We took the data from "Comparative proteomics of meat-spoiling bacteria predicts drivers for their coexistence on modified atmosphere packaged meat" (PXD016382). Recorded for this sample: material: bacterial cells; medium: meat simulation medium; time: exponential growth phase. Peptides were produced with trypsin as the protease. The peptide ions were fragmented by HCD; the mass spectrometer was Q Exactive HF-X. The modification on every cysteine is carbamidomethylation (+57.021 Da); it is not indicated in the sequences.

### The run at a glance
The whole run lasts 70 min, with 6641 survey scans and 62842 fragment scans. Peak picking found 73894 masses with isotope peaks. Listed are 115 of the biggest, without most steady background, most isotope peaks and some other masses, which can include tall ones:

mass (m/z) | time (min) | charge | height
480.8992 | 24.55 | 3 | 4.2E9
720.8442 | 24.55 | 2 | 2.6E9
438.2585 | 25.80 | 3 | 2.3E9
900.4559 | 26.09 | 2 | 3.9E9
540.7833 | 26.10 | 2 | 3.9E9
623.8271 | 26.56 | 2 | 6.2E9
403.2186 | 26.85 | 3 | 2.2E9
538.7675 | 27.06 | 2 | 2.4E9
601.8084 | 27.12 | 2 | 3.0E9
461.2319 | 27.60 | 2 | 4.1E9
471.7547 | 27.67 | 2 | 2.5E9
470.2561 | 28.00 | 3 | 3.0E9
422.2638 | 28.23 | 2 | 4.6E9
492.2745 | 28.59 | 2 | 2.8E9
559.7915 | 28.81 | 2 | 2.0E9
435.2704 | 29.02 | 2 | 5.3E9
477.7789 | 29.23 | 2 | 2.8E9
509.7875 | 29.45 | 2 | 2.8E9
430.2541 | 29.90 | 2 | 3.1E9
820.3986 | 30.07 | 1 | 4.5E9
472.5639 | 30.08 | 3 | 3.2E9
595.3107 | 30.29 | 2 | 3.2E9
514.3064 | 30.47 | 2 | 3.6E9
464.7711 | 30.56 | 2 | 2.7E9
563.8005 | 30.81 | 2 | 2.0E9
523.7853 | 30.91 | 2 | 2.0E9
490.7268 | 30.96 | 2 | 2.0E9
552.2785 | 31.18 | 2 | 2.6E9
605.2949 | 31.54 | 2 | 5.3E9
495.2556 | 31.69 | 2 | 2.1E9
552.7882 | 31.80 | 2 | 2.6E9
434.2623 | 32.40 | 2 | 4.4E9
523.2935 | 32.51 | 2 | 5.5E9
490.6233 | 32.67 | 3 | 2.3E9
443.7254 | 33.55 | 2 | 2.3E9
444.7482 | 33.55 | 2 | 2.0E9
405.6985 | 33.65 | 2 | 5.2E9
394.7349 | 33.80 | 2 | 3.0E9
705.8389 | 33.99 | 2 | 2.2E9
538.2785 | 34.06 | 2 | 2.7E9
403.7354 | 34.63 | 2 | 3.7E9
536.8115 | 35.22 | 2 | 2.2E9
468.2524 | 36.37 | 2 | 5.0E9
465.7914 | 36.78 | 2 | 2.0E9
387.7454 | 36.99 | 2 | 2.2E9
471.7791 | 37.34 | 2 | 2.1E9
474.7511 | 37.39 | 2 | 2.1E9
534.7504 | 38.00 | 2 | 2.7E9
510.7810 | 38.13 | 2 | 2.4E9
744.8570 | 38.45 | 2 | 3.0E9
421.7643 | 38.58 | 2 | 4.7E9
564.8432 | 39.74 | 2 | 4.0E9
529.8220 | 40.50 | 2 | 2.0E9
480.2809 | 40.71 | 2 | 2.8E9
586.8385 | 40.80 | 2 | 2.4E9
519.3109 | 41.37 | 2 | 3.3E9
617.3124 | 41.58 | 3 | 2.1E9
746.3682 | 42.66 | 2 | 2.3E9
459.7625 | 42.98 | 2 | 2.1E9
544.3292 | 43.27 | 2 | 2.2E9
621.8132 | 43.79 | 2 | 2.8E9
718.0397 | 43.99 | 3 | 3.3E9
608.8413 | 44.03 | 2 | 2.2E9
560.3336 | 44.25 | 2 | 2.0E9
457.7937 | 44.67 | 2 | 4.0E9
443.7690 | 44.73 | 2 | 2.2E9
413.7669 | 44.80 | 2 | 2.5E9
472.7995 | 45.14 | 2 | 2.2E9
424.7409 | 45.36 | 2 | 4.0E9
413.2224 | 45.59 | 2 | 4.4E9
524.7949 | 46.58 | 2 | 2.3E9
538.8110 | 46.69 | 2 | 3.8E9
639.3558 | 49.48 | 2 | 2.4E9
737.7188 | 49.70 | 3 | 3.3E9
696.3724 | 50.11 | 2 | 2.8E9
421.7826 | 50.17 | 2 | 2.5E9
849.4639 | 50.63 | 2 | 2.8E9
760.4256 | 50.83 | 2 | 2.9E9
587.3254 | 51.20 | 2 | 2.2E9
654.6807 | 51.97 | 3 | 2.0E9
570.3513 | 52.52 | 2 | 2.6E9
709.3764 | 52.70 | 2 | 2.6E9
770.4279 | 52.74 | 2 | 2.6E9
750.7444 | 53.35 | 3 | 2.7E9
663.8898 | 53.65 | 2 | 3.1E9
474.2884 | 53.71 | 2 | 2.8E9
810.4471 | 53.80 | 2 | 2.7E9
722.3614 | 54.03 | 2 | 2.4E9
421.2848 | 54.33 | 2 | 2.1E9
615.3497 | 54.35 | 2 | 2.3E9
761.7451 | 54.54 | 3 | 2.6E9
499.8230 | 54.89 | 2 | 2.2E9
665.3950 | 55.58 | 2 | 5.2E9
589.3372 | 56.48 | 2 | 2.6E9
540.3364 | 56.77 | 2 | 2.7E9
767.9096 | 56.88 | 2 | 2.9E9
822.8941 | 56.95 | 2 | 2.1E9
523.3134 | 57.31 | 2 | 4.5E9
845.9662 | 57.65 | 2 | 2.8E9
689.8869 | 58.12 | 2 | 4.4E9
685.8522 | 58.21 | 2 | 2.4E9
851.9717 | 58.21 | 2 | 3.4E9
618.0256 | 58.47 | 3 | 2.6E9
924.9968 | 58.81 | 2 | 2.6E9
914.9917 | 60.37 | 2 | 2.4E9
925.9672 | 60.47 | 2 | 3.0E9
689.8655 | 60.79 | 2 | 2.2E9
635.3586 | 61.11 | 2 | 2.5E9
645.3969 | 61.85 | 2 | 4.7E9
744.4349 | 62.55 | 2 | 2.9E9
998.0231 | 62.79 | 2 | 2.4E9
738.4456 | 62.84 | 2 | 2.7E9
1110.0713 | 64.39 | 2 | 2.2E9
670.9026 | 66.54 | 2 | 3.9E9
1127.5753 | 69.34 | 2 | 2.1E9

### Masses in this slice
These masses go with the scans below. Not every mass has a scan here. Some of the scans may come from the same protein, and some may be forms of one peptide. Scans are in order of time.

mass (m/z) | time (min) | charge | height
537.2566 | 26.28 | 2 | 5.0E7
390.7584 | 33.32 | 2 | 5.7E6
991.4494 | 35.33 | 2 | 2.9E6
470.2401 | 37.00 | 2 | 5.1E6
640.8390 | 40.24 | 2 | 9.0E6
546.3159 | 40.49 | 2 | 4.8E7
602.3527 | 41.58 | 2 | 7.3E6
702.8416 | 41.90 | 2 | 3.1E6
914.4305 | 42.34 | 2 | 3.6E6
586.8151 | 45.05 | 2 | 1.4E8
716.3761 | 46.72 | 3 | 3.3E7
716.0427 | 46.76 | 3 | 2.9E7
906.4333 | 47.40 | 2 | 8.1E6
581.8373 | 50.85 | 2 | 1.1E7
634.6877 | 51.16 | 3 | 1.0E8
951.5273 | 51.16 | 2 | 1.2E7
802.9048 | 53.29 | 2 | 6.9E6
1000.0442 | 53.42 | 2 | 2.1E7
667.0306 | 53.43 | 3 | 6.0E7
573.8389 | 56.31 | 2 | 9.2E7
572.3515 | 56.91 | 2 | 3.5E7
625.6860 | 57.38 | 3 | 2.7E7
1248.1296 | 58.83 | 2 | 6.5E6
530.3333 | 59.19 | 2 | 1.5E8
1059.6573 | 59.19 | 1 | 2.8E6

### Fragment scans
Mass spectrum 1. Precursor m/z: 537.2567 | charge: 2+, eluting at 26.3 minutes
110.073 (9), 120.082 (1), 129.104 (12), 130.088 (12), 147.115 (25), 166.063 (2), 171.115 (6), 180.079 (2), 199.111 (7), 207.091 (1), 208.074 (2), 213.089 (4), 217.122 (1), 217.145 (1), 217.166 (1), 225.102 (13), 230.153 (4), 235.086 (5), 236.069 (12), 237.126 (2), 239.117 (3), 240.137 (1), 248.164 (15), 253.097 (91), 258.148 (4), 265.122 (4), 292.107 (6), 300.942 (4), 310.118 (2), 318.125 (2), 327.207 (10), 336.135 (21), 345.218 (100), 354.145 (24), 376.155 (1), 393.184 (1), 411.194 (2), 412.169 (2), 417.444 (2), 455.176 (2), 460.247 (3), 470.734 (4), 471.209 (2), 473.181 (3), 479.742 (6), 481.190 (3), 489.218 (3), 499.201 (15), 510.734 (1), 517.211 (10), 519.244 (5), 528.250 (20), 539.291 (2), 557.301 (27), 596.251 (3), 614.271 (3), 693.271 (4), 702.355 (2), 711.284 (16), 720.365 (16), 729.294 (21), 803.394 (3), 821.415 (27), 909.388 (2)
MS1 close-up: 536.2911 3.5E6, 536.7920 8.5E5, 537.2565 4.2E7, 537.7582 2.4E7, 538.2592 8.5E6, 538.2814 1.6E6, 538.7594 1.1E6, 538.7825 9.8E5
Hits:
1. DHTYPDPTK - confident
Ion assignments:
147.115	y1+
248.164	y2+
345.218	y3+
460.247	y4+
557.301	y5+
720.365	y6+
821.415	y7+
479.742	y8++
253.097	b2+
354.145	b3+
517.211	b4+
614.271	b5+
729.294	b6+
129.104	y1-H2O+
130.088	y1-NH3+
230.153	y2-H2O+
327.207	y3-H2O+
539.291	y5-H2O+
702.355	y6-H2O+
470.734	y8-H2O++
235.086	b2-H2O+
336.135	b3-H2O+
499.201	b4-H2O+
596.251	b5-H2O+
711.284	b6-H2O+
909.388	b8-H2O+
225.102	a2+
489.218	a4+
528.250	prec-H2O++
171.115	int(PT-CO)
199.111	int(PT)
213.089	int(PD)
237.126	int(TY-CO)
239.117	int(HT)
265.122	int(TY)
376.155	int(YPD)
411.194	int(PDPT)
110.073	Imm-H

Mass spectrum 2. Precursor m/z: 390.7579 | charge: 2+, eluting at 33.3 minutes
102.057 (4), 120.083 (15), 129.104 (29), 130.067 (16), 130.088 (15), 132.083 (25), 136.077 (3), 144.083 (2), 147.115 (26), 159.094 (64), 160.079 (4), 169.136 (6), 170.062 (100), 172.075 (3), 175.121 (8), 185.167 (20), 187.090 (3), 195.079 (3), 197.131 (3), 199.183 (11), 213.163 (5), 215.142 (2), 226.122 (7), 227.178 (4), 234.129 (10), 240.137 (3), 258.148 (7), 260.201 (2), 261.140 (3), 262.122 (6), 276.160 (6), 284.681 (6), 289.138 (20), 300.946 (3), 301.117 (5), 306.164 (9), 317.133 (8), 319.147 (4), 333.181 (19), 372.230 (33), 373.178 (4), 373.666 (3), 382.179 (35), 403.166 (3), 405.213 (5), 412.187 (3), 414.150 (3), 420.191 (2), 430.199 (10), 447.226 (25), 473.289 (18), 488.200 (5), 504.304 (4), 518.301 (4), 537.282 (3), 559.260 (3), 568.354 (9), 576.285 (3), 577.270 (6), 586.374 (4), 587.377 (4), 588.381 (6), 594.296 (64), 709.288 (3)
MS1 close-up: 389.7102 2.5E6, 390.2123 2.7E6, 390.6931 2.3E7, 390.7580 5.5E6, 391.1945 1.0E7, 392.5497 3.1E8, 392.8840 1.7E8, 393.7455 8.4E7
Hits: unassigned

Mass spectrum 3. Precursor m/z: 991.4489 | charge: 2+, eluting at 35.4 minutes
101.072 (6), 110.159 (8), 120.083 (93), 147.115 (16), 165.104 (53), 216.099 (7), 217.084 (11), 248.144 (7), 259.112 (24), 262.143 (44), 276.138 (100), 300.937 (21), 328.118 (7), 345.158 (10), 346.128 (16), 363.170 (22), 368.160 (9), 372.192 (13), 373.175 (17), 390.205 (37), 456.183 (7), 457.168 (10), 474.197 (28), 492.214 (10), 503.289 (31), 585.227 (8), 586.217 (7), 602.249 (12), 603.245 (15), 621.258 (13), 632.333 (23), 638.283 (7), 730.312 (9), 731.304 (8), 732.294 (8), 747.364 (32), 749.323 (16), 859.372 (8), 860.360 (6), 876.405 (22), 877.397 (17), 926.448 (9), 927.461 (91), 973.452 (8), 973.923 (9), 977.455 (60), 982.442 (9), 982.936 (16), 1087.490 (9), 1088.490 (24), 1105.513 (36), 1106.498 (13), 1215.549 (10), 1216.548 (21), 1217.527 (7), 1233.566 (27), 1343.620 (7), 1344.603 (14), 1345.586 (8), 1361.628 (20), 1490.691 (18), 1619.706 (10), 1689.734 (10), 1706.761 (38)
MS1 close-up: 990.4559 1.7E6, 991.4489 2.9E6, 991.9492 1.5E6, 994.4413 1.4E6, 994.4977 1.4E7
Hits:
1. FQSEEQQQTEDELQDK - confident
Ion assignments:
147.115	y1+
262.143	y2+
390.205	y3+
503.289	y4+
632.333	y5+
747.364	y6+
876.405	y7+
977.455	y8+
1105.513	y9+
1233.566	y10+
1361.628	y11+
1490.691	y12+
1706.761	y14+
276.138	b2+
363.170	b3+
492.214	b4+
621.258	b5+
749.323	b6+
1106.498	b9+
372.192	y3-H2O+
373.175	y3-NH3+
1088.490	y9-NH3+
1216.548	y10-NH3+
1343.620	y11-H2O+
1344.603	y11-NH3+
1689.734	y14-NH3+
259.112	b2-NH3+
345.158	b3-H2O+
603.245	b5-H2O+
731.304	b6-H2O+
732.294	b6-NH3+
859.372	b7-H2O+
860.360	b7-NH3+
1217.527	b10-H2O+
248.144	a2+
982.442	prec-H2O++
982.936	prec-NH3++
216.099	int(QS)
217.084	int(SE)
328.118	int(SEE-H2O)
346.128	int(SEE)
101.072	Imm-Q
120.083	Imm-F

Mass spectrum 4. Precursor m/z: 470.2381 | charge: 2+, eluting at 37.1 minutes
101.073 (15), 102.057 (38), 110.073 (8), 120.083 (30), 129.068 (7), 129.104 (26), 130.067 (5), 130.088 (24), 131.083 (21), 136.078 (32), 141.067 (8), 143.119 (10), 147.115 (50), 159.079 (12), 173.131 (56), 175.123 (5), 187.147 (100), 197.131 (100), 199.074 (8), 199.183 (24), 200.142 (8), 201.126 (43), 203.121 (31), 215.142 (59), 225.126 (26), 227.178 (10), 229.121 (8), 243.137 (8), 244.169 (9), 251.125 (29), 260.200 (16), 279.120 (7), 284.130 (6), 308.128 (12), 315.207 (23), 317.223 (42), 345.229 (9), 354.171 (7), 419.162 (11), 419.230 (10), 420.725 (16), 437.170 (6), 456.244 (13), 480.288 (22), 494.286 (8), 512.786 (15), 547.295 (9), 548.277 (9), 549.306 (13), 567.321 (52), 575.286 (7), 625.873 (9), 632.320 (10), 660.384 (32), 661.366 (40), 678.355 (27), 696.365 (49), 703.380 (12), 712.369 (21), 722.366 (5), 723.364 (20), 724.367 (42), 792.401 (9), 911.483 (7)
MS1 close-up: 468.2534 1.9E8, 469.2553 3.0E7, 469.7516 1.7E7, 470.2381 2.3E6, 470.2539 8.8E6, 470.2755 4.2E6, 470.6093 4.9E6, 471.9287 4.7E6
Hits:
1. FMLESGQK - probable
Ion assignments:
147.115	y1+
419.230	y4+
548.277	y5+
661.366	y6+
792.401	y7+
279.120	b2+
129.104	y1-H2O+
130.088	y1-NH3+
251.125	a2+
101.073	Imm-Q
102.057	Imm-E
120.083	Imm-F

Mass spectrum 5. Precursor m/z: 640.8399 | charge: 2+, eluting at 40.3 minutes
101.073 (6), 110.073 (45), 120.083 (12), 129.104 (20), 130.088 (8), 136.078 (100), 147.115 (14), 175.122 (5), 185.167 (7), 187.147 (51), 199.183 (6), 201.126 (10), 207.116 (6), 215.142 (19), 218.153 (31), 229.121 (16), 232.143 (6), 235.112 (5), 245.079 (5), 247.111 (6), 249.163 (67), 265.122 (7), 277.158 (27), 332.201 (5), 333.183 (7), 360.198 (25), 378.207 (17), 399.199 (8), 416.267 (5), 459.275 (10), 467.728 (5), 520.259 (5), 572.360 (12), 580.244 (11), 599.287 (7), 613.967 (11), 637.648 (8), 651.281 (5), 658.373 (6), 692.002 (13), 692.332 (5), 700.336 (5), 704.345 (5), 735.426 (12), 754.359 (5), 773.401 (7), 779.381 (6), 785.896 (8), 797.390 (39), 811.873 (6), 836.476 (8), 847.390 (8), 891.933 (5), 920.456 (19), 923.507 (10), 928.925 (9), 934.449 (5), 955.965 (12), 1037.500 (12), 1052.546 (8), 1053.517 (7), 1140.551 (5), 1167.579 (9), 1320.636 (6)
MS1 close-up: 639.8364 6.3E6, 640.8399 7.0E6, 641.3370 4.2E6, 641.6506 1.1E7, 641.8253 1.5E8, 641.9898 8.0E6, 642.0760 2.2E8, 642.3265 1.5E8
Hits:
1. IDESTYLVQGR - confident
Ion assignments:
175.122	y1+
232.143	y2+
459.275	y4+
572.360	y5+
735.426	y6+
836.476	y7+
923.507	y8+
1052.546	y9+
1167.579	y10+
229.121	b2+
201.126	a2+
101.073	Imm-Q
136.078	Imm-Y
Probable second peptide in the scan: LYTIYAGPDHIEGTVHPTHEDAK [z=4] - y1+ 147.115, y2+ 218.153, b2+ 277.158, y3+ 333.183, b3+ 378.207, y5+ 599.287, y6+ 700.336, y7+ 797.390, y8+ 934.449, y12+ 1320.636

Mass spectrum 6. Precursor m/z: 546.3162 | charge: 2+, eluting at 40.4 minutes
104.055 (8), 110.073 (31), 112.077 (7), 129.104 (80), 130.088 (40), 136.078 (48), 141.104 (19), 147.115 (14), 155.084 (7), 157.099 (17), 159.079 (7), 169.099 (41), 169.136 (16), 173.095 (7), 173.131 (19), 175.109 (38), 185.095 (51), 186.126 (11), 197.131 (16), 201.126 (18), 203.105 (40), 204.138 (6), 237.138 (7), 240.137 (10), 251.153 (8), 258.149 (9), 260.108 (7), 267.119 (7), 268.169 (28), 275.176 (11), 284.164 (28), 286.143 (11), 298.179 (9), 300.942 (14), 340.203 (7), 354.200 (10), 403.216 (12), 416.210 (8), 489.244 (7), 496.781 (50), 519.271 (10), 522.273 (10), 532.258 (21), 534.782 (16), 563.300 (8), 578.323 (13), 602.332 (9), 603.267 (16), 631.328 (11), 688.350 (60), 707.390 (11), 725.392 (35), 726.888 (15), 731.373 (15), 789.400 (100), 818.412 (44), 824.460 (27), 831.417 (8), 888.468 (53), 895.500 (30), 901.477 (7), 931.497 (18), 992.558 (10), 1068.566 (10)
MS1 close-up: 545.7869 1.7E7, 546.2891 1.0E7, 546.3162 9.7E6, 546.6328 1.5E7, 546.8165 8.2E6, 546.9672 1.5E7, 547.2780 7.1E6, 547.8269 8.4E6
Hits:
1. VPAVFTASATK - confident
Ion assignments:
147.115	y1+
578.323	y6+
725.392	y7+
824.460	y8+
895.500	y9+
992.558	y10+
496.781	y10++
197.131	b2+
268.169	b3+
129.104	y1-H2O+
130.088	y1-NH3+
169.136	a2+
Probable second peptide in the scan: GKDGLVHISELANER [z=3] - b2+ 186.126, y5+ 602.332, b7+ 707.390, y7+ 818.412, y8+ 931.497

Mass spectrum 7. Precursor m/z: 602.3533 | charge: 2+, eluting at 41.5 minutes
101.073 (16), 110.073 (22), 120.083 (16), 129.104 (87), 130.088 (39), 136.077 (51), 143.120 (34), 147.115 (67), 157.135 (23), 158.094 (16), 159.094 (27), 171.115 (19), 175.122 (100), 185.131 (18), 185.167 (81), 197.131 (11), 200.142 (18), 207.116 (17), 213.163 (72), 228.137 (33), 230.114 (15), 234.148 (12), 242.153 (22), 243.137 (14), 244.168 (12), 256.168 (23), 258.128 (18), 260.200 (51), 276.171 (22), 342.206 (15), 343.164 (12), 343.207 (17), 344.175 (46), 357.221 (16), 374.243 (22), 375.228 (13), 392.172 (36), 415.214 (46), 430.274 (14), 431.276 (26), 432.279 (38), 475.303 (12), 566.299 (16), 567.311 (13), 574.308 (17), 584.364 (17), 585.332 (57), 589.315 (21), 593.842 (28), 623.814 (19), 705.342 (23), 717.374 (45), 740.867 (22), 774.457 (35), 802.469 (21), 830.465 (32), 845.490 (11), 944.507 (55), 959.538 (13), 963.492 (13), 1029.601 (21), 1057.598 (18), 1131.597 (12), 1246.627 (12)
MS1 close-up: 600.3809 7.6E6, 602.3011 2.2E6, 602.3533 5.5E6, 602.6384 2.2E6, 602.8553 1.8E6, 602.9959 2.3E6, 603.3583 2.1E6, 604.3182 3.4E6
Hits:
1. RVGFEQINLK - probable
Ion assignments:
147.115	y1+
260.200	y2+
374.243	y3+
589.315	b5+
717.374	b6+
830.465	b7+
944.507	b8+
1057.598	b9+
129.104	y1-H2O+
130.088	y1-NH3+
357.221	y3-NH3+
1029.601	y9-H2O+
802.469	a7+
593.842	prec-NH3++
101.073	Imm-Q
120.083	Imm-F
Probable second peptide in the scan: VLIAYDGDNAGIEATKR [z=3] - y1+ 175.122, b2+ 213.163, y4+ 475.303, y7+ 774.457, y8+ 845.490, y9+ 959.538, y11+ 1131.597, y12+ 1246.627

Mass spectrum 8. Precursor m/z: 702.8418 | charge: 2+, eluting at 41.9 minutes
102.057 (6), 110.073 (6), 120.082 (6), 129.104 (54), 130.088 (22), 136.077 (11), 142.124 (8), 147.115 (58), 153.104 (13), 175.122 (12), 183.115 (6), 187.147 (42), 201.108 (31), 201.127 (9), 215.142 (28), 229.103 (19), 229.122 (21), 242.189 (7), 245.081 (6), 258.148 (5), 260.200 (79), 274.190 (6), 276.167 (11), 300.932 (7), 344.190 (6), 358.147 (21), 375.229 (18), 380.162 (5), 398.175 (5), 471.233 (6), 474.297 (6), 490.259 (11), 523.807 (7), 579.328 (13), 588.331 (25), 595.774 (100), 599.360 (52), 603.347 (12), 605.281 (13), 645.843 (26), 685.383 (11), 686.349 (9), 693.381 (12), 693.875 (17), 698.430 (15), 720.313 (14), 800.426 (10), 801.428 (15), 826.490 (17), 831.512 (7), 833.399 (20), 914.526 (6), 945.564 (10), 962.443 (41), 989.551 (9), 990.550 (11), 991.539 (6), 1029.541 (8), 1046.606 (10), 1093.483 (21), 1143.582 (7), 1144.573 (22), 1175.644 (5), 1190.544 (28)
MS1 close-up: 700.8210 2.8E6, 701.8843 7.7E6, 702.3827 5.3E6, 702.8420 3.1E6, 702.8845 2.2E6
Hits:
1. LTPMEIDAEEEK - confident
Ion assignments:
147.115	y1+
605.281	y5+
720.313	y6+
833.399	y7+
962.443	y8+
1093.483	y9+
1190.544	y10+
595.774	y10++
215.142	b2+
129.104	y1-H2O+
130.088	y1-NH3+
258.148	y2-H2O+
187.147	a2+
358.147	int(PME)
471.233	int(PMEI)
102.057	Imm-E

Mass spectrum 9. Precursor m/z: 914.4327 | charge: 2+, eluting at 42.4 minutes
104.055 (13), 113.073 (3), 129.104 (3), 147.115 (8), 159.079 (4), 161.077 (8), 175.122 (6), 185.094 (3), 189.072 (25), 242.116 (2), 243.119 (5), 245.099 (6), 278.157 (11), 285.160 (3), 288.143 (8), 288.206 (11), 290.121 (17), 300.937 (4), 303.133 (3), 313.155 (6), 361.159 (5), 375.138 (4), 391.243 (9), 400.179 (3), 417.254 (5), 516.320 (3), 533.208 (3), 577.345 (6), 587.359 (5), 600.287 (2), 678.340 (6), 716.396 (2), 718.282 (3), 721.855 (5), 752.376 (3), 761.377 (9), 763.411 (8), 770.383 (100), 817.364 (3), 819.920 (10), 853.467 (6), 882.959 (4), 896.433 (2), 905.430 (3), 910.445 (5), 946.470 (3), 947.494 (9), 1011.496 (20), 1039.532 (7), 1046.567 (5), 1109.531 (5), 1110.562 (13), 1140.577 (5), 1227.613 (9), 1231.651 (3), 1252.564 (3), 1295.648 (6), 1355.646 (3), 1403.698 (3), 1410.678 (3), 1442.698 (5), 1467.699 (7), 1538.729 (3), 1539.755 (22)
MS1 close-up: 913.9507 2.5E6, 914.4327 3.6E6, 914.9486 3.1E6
Hits:
1. SAMAGDGQVTM[Oxidation]GESVIMK - confident
Ion assignments:
147.115	y1+
278.157	y2+
391.243	y3+
577.345	y5+
763.411	y7+
910.445	y8+
1011.496	y9+
1110.562	y10+
1295.648	y12+
1410.678	y13+
1467.699	y14+
1538.729	y15+
159.079	b2+
290.121	b3+
361.159	b4+
533.208	b6+
817.364	b9+
129.104	y1-H2O+
947.494	y9-CH4SO+
1046.567	y10-CH4SO+
1231.651	y12-CH4SO+
1403.698	y14-CH4SO+
905.430	prec-H2O++
285.160	int(GQV)
375.138	int(MAGD)
104.055	Imm-M
Probable second peptide in the scan: GMVPSGASTGEHEAVELR [z=2] - y1+ 175.122, b2+ 189.072, b3+ 288.143, y2+ 288.206, y3+ 417.254, y4+ 516.320, y5+ 587.359, b7+ 600.287, y7+ 853.467, y9+ 1039.532, y10+ 1140.577, y11+ 1227.613, y14+ 1442.698, y15+ 1539.755

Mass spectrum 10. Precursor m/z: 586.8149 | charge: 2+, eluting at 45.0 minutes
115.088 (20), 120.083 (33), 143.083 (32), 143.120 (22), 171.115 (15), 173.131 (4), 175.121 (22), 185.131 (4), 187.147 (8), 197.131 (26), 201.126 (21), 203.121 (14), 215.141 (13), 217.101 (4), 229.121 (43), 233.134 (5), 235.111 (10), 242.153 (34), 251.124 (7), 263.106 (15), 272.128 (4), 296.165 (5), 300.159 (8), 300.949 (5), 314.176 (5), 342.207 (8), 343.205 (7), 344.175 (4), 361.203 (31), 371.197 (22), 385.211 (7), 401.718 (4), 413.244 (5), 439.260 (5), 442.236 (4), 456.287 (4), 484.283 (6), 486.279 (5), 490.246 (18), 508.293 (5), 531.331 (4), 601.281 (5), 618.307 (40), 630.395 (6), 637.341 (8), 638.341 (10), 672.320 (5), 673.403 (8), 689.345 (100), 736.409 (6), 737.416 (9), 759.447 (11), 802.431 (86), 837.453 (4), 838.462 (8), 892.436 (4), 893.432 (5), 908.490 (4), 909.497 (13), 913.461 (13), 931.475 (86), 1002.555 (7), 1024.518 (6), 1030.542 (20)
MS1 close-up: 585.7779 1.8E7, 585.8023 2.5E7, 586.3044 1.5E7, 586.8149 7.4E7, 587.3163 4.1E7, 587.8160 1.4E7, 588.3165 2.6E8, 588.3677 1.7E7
Hits:
1. AAVELAQEWR - confident
Ion assignments:
175.121	y1+
361.203	y2+
490.246	y3+
618.307	y4+
689.345	y5+
802.431	y6+
401.718	y6++
931.475	y7+
1030.542	y8+
143.083	b2+
242.153	b3+
371.197	b4+
484.283	b5+
344.175	y2-NH3+
601.281	y4-NH3+
672.320	y5-NH3+
913.461	y7-H2O+
115.088	a2+
343.205	a4+
456.287	a5+
143.120	int(AV-CO)
171.115	int(AV)
185.131	int(LA)
201.126	int(VE-CO)
229.121	int(VE)
296.165	int(ELA-H2O)
300.159	int(AVE)
314.176	int(ELA)
342.207	int(VEL)
413.244	int(AVEL)
442.236	int(ELAQ)
Probable second peptide in the scan: FDATVEVAYR [z=2] - b2+ 263.106, y4+ 508.293, y5+ 637.341, y6+ 736.409, y7+ 837.453, y8+ 908.490

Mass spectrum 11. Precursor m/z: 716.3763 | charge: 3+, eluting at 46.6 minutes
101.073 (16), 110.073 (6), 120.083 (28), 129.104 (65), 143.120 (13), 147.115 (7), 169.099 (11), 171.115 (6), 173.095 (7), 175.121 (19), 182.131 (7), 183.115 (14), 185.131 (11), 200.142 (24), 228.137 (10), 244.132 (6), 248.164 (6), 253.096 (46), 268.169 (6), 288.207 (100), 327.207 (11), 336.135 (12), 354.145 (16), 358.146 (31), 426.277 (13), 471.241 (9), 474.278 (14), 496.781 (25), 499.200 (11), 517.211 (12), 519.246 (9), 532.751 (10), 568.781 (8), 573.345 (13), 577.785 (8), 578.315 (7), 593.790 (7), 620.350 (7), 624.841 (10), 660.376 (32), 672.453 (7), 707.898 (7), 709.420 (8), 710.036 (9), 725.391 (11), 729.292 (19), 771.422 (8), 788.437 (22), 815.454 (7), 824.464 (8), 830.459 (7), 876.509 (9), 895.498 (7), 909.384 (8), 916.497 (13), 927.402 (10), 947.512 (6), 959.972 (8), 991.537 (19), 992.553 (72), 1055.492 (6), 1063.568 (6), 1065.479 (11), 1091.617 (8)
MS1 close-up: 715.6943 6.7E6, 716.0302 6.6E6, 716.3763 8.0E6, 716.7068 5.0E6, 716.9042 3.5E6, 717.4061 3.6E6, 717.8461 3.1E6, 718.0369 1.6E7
Hits:
1. DHTYPDPTKVPAVFTASATK selected as M+1 - confident
Ion assignments:
147.115	y1+
248.164	y2+
578.315	y6+
725.391	y7+
824.464	y8+
895.498	y9+
992.553	y10+
496.781	y10++
1091.617	y11+
709.420	y14++
815.454	y16++
947.512	y18++
253.096	b2+
354.145	b3+
517.211	b4+
729.292	b6+
927.402	b8+
1055.492	b9+
577.785	b10++
129.104	y1-H2O+
336.135	b3-H2O+
499.200	b4-H2O+
909.384	b8-H2O+
519.246	b9-H2O++
568.781	b10-H2O++
710.036	prec-H2O+++
268.169	int(VPA)
327.207	int(PTK)
426.277	int(PTKV)
110.073	Imm-H
120.083	Imm-F

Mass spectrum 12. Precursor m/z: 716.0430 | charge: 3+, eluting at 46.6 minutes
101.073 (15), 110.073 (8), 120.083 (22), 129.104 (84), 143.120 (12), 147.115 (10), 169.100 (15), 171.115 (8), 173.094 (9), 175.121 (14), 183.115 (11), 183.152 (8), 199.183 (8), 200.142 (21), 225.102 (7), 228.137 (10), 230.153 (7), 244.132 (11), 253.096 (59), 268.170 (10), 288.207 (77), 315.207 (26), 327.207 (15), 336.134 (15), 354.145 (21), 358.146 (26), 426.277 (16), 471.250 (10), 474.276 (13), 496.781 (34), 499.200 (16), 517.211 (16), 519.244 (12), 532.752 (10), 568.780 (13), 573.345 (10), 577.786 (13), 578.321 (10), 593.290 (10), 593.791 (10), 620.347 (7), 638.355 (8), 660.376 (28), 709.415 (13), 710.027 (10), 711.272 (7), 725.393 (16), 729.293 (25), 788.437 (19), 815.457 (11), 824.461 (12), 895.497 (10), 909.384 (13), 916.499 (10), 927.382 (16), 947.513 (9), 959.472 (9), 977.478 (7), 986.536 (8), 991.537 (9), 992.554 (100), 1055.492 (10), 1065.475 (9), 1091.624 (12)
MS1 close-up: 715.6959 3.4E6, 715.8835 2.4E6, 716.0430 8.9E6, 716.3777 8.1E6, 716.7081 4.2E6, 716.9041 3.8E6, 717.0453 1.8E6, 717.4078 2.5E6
Relative to scan 6, the neutral mass is about 1054.49 Da heavier. Recurring here: scan 6's y1+, y6+, y7+, y8+, y9+, y10+ and y10++.
Hits:
1. DHTYPDPTKVPAVFTASATK - confident
Ion assignments:
147.115	y1+
578.321	y6+
725.393	y7+
824.461	y8+
895.497	y9+
992.554	y10+
496.781	y10++
1091.624	y11+
709.415	y14++
815.457	y16++
947.513	y18++
253.096	b2+
354.145	b3+
517.211	b4+
729.293	b6+
1055.492	b9+
577.786	b10++
129.104	y1-H2O+
230.153	y2-H2O+
336.134	b3-H2O+
499.200	b4-H2O+
909.384	b8-H2O+
519.244	b9-H2O++
568.780	b10-H2O++
225.102	a2+
143.120	int(AV-CO)
169.100	int(PA)
171.115	int(AV)
173.094	int(TA)
268.170	int(VPA)
327.207	int(PTK)
426.277	int(PTKV)
638.355	int(PDPTKV)
110.073	Imm-H
120.083	Imm-F

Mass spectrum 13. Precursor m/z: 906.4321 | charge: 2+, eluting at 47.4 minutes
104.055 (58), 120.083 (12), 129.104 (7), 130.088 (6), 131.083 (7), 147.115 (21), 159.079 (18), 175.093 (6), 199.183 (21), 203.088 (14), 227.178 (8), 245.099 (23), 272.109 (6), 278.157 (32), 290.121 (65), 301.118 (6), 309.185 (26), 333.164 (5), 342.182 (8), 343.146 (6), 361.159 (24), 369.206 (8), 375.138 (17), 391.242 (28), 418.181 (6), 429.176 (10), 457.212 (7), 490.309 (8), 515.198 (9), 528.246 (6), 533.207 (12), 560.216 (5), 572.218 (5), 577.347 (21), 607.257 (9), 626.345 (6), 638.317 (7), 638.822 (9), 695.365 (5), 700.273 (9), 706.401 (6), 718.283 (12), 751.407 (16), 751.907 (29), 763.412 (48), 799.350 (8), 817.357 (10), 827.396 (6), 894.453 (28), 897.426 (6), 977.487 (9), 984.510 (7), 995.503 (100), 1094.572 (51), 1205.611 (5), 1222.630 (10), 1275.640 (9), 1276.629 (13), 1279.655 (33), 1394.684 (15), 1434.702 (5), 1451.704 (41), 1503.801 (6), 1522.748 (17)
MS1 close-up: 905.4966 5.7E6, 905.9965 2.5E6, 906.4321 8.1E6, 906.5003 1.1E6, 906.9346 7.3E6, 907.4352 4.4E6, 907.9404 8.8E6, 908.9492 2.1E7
Against scan 9, this peptide measures about 16.00 Da lighter. The peaks in common include scan 9's b4+, b6+, b9+, y1+, y2+, y3+, y5+ and y7+. Moved by the same mass: that scan's y8+ to 894.453, y9+ to 995.503, y10+ to 1094.572, y12+ to 1279.655, y13+ to 1394.684.
Hits:
1. SAMAGDGQVTMGESVIMK - confident
Ion assignments:
147.115	y1+
278.157	y2+
391.242	y3+
490.309	y4+
577.347	y5+
763.412	y7+
894.453	y8+
995.503	y9+
1094.572	y10+
1222.630	y11+
1279.655	y12+
1394.684	y13+
1451.704	y14+
1522.748	y15+
827.396	y16++
159.079	b2+
290.121	b3+
361.159	b4+
418.181	b5+
533.207	b6+
817.357	b9+
129.104	y1-H2O+
130.088	y1-NH3+
977.487	y9-H2O+
1205.611	y11-NH3+
272.109	b3-H2O+
343.146	b4-H2O+
515.198	b6-H2O+
572.218	b7-H2O+
799.350	b9-H2O+
131.083	a2+
333.164	a4+
897.426	prec-H2O++
175.093	int(AM-CO)
203.088	int(AM)
301.118	int(DGQ)
375.138	int(MAGD)
104.055	Imm-M

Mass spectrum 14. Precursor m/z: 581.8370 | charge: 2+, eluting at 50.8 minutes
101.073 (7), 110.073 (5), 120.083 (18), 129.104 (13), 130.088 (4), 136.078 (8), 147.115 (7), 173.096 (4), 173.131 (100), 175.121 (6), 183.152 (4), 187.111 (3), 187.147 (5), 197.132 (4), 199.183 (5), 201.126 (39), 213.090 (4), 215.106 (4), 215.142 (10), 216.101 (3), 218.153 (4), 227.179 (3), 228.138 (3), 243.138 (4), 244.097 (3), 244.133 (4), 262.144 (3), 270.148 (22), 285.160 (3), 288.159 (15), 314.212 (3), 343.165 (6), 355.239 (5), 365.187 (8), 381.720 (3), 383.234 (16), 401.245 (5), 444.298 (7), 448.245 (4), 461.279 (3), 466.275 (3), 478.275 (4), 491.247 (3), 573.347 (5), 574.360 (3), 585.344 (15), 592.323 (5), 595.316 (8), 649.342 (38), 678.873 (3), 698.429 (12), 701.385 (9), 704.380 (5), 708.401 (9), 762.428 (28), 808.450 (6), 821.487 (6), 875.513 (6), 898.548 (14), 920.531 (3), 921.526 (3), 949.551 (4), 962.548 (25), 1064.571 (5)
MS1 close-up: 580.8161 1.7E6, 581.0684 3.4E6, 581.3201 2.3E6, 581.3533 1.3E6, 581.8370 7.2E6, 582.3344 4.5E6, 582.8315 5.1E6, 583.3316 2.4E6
Hits:
1. SISLLGNIM[Oxidation]AK - confident
Ion assignments:
147.115	y1+
218.153	y2+
365.187	y3+
478.275	y4+
592.323	y5+
649.342	y6+
762.428	y7+
381.720	y7++
875.513	y8+
962.548	y9+
201.126	b2+
288.159	b3+
401.245	b4+
129.104	y1-H2O+
130.088	y1-NH3+
585.344	y6-CH4SO+
698.429	y7-CH4SO+
898.548	y9-CH4SO+
270.148	b3-H2O+
383.234	b4-H2O+
173.131	a2+
199.183	int(LL-CO)
227.179	int(LL)
228.138	int(NI)
285.160	int(LGN)
314.212	int(ISL)

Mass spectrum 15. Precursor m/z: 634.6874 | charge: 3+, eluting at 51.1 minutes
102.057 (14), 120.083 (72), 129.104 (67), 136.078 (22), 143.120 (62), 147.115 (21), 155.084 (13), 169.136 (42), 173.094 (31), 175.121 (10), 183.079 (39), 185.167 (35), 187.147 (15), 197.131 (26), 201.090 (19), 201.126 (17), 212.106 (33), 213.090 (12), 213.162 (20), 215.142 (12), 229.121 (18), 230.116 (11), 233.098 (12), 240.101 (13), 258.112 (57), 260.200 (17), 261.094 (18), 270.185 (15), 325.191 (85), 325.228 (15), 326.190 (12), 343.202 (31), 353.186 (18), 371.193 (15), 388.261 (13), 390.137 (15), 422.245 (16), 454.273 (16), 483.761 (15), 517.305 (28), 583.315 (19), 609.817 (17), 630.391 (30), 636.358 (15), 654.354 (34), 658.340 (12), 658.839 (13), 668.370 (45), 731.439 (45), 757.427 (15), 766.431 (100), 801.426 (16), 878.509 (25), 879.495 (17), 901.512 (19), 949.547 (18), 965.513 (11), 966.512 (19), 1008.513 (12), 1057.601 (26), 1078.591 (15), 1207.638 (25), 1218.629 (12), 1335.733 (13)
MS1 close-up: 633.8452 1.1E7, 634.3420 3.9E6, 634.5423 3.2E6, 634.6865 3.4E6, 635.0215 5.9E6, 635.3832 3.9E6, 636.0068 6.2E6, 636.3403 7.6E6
Hits:
1. EAGIPVKEEAFTLEQLK - confident
Ion assignments:
147.115	y1+
260.200	y2+
388.261	y3+
517.305	y4+
630.391	y5+
731.439	y6+
878.509	y7+
949.547	y8+
1078.591	y9+
1207.638	y10+
1335.733	y11+
668.370	y11++
766.431	y13++
201.090	b2+
258.112	b3+
371.193	b4+
129.104	y1-H2O+
757.427	y13-H2O++
183.079	b2-H2O+
240.101	b3-H2O+
353.186	b4-H2O+
102.057	a1+
173.094	a2+
230.116	a3+
343.202	a4+
169.136	int(PV-CO)
187.147	int(TL-CO)
197.131	int(PV)
215.142	int(TL)
325.228	int(PVK)
454.273	int(PVKE)
583.315	int(PVKEE)
654.354	int(PVKEEA)
120.083	Imm-F

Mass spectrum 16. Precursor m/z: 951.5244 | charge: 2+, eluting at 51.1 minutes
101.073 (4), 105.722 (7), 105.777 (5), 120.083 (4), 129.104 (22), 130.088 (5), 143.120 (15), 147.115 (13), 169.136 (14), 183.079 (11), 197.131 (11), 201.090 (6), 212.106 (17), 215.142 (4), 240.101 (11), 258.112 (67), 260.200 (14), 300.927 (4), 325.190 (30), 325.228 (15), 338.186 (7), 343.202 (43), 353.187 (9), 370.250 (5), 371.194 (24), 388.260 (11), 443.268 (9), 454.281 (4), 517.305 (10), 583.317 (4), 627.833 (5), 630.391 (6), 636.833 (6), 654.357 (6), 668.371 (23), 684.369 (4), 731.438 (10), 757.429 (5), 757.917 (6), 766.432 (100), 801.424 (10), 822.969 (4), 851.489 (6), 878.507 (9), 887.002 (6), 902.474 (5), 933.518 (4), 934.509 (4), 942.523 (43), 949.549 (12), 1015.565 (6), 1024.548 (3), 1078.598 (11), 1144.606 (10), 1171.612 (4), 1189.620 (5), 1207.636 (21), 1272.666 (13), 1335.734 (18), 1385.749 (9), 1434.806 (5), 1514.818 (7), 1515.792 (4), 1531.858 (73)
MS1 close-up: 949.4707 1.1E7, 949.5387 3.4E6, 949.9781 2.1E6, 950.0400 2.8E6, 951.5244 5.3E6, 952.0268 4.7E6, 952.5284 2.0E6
Same neutral mass as scan 15, at another charge and at about the same time. The peaks in common include scan 15's y6+, y7+, y8+, y9+, y10+, y11+, y11++ and y13++.
Hits:
1. EAGIPVKEEAFTLEQLK - confident
Ion assignments:
147.115	y1+
260.200	y2+
388.260	y3+
517.305	y4+
630.391	y5+
731.438	y6+
878.507	y7+
949.549	y8+
1078.598	y9+
1207.636	y10+
1335.734	y11+
668.371	y11++
1434.806	y12+
1531.858	y13+
766.432	y13++
822.969	y14++
851.489	y15++
887.002	y16++
201.090	b2+
258.112	b3+
371.194	b4+
1024.548	b10+
1171.612	b11+
1272.666	b12+
636.833	b12++
1385.749	b13+
129.104	y1-H2O+
130.088	y1-NH3+
370.250	y3-H2O+
1189.620	y10-H2O+
1514.818	y13-NH3+
757.429	y13-H2O++
757.917	y13-NH3++
183.079	b2-H2O+
240.101	b3-H2O+
353.187	b4-H2O+
627.833	b12-H2O++
684.369	b13-H2O++
343.202	a4+
942.523	prec-H2O++
169.136	int(PV-CO)
197.131	int(PV)
215.142	int(TL)
325.228	int(PVK)
583.317	int(PVKEE)
654.357	int(PVKEEA)
101.073	Imm-Q
120.083	Imm-F

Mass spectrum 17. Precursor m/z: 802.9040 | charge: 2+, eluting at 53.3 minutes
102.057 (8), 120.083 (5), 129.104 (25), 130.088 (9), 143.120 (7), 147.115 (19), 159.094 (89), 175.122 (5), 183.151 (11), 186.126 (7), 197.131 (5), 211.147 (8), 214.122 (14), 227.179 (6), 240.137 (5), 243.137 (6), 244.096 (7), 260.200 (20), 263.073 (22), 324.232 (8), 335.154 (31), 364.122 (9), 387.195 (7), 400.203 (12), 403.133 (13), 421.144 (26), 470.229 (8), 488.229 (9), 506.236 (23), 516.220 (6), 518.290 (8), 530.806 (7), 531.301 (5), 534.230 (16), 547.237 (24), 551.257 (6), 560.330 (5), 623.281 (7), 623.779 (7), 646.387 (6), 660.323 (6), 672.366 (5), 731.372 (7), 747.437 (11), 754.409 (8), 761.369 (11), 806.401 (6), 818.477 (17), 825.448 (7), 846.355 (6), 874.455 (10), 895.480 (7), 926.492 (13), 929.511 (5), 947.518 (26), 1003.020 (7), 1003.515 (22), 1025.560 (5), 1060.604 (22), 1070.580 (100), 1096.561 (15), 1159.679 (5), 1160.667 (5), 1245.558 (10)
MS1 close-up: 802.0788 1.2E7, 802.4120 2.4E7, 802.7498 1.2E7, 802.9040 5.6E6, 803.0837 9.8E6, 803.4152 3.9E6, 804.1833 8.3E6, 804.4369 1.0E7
Hits:
1. M[Oxidation]DTGIPVITIPDCR selected as M+1 - confident
Ion assignments:
175.122	y1+
335.154	y2+
547.237	y4+
660.323	y5+
761.369	y6+
874.455	y7+
1070.580	y9+
263.073	b2+
364.122	b3+
421.144	b4+
534.230	b5+
403.133	b4-H2O+
470.229	b5-CH4SO+
516.220	b5-H2O+
506.236	a5+
387.195	int(DTGI)

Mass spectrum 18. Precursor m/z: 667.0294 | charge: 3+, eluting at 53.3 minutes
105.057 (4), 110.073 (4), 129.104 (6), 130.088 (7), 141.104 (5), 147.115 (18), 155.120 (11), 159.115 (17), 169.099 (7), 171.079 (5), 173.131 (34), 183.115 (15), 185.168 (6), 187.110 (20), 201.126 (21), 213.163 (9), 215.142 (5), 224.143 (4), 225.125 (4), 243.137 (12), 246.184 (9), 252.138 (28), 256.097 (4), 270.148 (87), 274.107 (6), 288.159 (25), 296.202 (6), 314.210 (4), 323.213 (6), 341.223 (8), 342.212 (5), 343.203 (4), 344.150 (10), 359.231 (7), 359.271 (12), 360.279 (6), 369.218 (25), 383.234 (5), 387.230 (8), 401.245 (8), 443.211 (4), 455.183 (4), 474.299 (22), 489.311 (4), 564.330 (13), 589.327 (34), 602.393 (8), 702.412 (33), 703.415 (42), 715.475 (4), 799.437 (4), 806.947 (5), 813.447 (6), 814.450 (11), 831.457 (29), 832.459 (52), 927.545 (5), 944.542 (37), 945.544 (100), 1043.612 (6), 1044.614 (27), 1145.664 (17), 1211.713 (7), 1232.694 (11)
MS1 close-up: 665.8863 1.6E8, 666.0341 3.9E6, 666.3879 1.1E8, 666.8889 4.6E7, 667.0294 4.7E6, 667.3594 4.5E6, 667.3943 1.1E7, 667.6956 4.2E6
Hits:
1. DGTIYTHPDGNLILAGITK - probable
Ion assignments:
147.115	y1+
489.311	y5+
602.393	y6+
715.475	y7+
1211.713	y12+
806.947	y15++
274.107	b3+
443.211	b8++
129.104	y1-H2O+
130.088	y1-NH3+
401.245	y4-NH3+
201.126	y4-NH3++
256.097	b3-H2O+
110.073	Imm-H

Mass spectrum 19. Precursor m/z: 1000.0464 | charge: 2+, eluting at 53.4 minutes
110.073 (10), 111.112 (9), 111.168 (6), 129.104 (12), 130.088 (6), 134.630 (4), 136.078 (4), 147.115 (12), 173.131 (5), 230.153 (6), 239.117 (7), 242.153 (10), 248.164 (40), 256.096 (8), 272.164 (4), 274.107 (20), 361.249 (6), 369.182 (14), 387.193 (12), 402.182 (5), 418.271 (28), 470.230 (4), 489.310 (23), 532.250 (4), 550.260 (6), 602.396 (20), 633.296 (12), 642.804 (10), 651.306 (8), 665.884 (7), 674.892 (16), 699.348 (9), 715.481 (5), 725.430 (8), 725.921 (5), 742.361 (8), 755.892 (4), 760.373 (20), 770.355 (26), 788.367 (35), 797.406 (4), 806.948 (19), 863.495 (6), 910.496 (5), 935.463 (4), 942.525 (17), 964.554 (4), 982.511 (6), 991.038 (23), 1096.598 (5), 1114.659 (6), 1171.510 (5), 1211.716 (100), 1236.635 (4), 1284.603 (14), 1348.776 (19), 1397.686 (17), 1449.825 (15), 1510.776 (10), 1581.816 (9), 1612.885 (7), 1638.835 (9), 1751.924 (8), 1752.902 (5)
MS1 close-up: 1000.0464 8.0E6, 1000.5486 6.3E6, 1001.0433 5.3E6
The same neutral mass as scan 18, in a different charge state and at about the same time. The peaks in common include that scan's b3+, y1+, y5+, y6+, y7+, y12+ and y15++.
Hits:
1. DGTIYTHPDGNLILAGITK - confident
Ion assignments:
147.115	y1+
248.164	y2+
361.249	y3+
418.271	y4+
489.310	y5+
602.396	y6+
715.481	y7+
1114.659	y11+
1211.716	y12+
1348.776	y13+
674.892	y13++
1449.825	y14+
1612.885	y15+
806.948	y15++
863.495	y16++
942.525	y18++
274.107	b3+
387.193	b4+
550.260	b5+
651.306	b6+
788.367	b7+
1171.510	b11+
1284.603	b12+
642.804	b12++
1397.686	b13+
699.348	b13++
1510.776	b14+
755.892	b14++
1581.816	b15+
1638.835	b16+
1751.924	b17+
129.104	y1-H2O+
130.088	y1-NH3+
230.153	y2-H2O+
665.884	y13-H2O++
256.096	b3-H2O+
369.182	b4-H2O+
532.250	b5-H2O+
633.296	b6-H2O+
770.355	b7-H2O+
760.373	a7+
991.038	prec-H2O++
239.117	int(TH)
242.153	int(LAG)
272.164	int(GTI)
402.182	int(YTH)
110.073	Imm-H
136.078	Imm-Y

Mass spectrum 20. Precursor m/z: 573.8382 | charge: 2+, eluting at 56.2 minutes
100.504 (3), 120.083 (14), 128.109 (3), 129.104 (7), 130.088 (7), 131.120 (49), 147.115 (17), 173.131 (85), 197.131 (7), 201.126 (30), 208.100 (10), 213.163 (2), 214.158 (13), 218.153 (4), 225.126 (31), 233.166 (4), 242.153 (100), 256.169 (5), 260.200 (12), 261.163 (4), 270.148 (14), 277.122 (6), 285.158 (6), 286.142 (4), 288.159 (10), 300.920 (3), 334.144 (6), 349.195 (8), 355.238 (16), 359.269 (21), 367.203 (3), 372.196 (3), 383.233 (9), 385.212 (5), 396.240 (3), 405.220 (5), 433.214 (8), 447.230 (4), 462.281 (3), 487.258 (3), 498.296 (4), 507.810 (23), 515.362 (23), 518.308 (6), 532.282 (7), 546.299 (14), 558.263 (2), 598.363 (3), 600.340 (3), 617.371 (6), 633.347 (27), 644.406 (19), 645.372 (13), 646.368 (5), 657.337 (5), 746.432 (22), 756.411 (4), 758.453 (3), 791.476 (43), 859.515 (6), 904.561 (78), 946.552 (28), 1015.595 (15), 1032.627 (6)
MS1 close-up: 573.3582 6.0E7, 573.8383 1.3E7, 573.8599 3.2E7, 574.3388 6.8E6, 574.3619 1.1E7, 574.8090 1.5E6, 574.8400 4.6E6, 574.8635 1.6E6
Relative to scan 14, the neutral mass is about 16.00 Da lighter. Recurring here: that scan's b2+, b3+, y1+ and y2+. Shifted by that mass: that scan's y3+ to 349.195, y4+ to 462.281, y6+ to 633.347, y7+ to 746.432, y8+ to 859.515.
Hits:
1. SISLLGNIMAK - confident
Ion assignments:
147.115	y1+
218.153	y2+
349.195	y3+
462.281	y4+
633.347	y6+
746.432	y7+
859.515	y8+
946.552	y9+
201.126	b2+
288.159	b3+
129.104	y1-H2O+
130.088	y1-NH3+
270.148	b3-H2O+
383.233	b4-H2O+
173.131	a2+
285.158	int(LGN)

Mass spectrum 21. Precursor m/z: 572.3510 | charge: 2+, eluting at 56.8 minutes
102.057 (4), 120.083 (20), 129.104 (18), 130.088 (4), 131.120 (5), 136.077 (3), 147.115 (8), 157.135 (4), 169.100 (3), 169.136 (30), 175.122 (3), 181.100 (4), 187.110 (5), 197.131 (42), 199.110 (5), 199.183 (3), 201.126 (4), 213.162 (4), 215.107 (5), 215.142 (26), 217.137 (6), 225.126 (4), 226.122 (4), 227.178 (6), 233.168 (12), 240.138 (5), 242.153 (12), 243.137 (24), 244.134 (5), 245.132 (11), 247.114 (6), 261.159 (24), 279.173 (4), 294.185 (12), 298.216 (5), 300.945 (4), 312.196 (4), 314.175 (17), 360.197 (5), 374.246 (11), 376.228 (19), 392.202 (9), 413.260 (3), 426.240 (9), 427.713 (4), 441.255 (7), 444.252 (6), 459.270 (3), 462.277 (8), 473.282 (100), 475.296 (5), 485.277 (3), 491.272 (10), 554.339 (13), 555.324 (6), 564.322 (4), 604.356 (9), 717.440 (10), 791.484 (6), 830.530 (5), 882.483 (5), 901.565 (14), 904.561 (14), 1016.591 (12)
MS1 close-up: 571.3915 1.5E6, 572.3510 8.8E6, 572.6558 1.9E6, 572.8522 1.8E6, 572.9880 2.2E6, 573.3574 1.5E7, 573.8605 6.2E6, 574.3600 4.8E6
Hits:
1. LEALLIVMNK - confident
Ion assignments:
147.115	y1+
261.159	y2+
392.202	y3+
491.272	y4+
604.356	y5+
717.440	y6+
830.530	y7+
901.565	y8+
243.137	b2+
314.175	b3+
129.104	y1-H2O+
130.088	y1-NH3+
244.134	y2-NH3+
225.126	b2-H2O+
215.142	a2+
298.216	int(ALL)
102.057	Imm-E

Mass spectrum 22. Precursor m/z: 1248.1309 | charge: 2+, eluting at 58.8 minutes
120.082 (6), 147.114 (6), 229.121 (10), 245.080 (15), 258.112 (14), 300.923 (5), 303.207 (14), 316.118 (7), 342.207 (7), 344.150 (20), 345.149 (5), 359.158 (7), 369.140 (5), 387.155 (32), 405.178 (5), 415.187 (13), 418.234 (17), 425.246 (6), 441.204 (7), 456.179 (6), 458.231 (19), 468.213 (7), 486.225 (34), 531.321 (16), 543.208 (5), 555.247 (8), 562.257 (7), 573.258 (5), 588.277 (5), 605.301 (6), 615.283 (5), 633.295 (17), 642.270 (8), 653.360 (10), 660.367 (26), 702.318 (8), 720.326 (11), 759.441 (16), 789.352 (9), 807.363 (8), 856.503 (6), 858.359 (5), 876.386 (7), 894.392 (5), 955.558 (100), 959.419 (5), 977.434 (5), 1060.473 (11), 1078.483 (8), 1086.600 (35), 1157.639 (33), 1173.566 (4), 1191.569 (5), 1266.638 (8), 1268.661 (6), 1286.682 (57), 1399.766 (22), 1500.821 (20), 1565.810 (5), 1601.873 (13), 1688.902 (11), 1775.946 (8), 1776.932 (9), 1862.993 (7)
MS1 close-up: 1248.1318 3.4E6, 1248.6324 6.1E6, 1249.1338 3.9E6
Hits:
1. AADEVFSSSTTIEAMPVVEIDGVK - confident
Ion assignments:
147.114	y1+
303.207	y3+
418.234	y4+
531.321	y5+
660.367	y6+
759.441	y7+
955.558	y9+
1086.600	y10+
1157.639	y11+
1286.682	y12+
1399.766	y13+
1500.821	y14+
1601.873	y15+
1688.902	y16+
1775.946	y17+
258.112	b3+
387.155	b4+
486.225	b5+
633.295	b6+
720.326	b7+
807.363	b8+
894.392	b9+
1268.661	y12-H2O+
468.213	b5-H2O+
615.283	b6-H2O+
702.318	b7-H2O+
789.352	b8-H2O+
876.386	b9-H2O+
977.434	b10-H2O+
1078.483	b11-H2O+
1191.569	b12-H2O+
359.158	a4+
458.231	a5+
605.301	a6+
229.121	int(EV)
245.080	int(DE)
316.118	int(ADE)
342.207	int(VEI)
344.150	int(DEV)
415.187	int(ADEV)
425.246	int(PVVE)
653.360	int(PVVEID)
120.082	Imm-F

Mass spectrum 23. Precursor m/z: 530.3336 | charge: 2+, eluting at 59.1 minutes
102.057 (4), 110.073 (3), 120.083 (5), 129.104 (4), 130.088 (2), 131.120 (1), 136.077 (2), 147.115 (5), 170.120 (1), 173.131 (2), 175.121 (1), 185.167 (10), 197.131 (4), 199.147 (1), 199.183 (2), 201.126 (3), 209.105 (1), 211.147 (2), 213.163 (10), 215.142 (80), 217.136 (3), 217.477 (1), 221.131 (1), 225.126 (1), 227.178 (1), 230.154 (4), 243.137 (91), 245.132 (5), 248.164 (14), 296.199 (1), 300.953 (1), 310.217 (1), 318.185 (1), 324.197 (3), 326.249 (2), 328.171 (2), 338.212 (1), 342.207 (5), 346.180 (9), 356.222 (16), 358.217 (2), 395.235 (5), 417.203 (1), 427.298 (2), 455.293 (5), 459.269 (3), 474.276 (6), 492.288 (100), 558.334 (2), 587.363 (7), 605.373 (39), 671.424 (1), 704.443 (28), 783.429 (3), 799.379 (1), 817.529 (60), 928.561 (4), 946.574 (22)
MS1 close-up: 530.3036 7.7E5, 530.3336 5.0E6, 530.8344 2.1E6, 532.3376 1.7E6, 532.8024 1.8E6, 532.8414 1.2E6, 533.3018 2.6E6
Hits:
1. IELVLPFTK - confident
Ion assignments:
147.115	y1+
248.164	y2+
395.235	y3+
492.288	y4+
605.373	y5+
704.443	y6+
817.529	y7+
946.574	y8+
243.137	b2+
356.222	b3+
455.293	b4+
129.104	y1-H2O+
130.088	y1-NH3+
230.154	y2-H2O+
474.276	y4-H2O+
587.363	y5-H2O+
928.561	y8-H2O+
225.126	b2-H2O+
338.212	b3-H2O+
215.142	a2+
427.298	a4+
185.167	int(LV-CO)
211.147	int(LP)
213.163	int(LV)
217.136	int(PF-CO)
245.132	int(PF)
310.217	int(VLP)
324.197	int(ELV-H2O)
326.249	int(LVL)
328.171	int(PFT-H2O)
342.207	int(ELV)
346.180	int(PFT)
358.217	int(LPF)
459.269	int(LPFT)
102.057	Imm-E
120.083	Imm-F

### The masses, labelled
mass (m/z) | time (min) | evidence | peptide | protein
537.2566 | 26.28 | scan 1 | DHTYPDPTK | dat
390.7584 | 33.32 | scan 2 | unknown | -
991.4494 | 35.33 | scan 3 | FQSEEQQQTEDELQDK | CSN2 of Bos taurus, a contaminant
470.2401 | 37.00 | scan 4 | FMLESGQK | Hemolysin family protein (A0AAW9K556)
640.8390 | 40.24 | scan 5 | IDESTYLVQGR | Hemolysin family protein (A0AAW9K556)
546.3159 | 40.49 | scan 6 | VPAVFTASATK | dat
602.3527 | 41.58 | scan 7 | RVGFEQINLK | Hemolysin family protein (A0AAW9K556)
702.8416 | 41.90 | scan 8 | LTPMEIDAEEEK | Hemolysin family protein (A0AAW9K556)
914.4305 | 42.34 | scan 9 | SAMAGDGQVTM[Oxidation]GESVIMK | hslV
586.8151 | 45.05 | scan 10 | AAVELAQEWR | hslV
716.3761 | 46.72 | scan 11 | DHTYPDPTKVPAVFTASATK selected as M+1 | dat
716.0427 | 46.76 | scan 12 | DHTYPDPTKVPAVFTASATK | dat
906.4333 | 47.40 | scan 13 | SAMAGDGQVTMGESVIMK | hslV
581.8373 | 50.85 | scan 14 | SISLLGNIM[Oxidation]AK | dat
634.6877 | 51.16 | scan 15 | EAGIPVKEEAFTLEQLK | dat
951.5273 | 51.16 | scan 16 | EAGIPVKEEAFTLEQLK | dat
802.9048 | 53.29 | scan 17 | M[Oxidation]DTGIPVITIPDCR selected as M+1 | dat
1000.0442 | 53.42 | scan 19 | DGTIYTHPDGNLILAGITK | dat
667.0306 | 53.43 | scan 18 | DGTIYTHPDGNLILAGITK | dat
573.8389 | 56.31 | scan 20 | SISLLGNIMAK | dat
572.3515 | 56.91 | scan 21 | LEALLIVMNK | hslV
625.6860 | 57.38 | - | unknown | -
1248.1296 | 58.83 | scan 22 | AADEVFSSSTTIEAMPVVEIDGVK | dat
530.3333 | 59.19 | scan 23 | IELVLPFTK | dat
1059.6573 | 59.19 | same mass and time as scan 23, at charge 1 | IELVLPFTK | dat

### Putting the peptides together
- Scans 1, 6, 11, 12, 14, 15, 16, 17, 18, 19, 20, 22 and 23: 9 peptides of D-alanine aminotransferase (dat, A0AAW9K5R7). These scans cover residues 58-66, 100-119, 127-140, 148-158, 190-208 and 217-257 of its 286 residues.
- Scans 4, 5, 7 and 8: 4 peptides of Hemolysin family protein (RAK27_07495, A0AAW9K556). These scans cover residues 170-181, 189-196, 278-287 and 357-367 of its 436 residues.
- Scans 9, 10, 13 and 21: 3 peptides of ATP-dependent protease subunit HslV (hslV, A0AAW9K8L6). These scans cover residues 18-35, 81-90 and 98-107 of its 179 residues.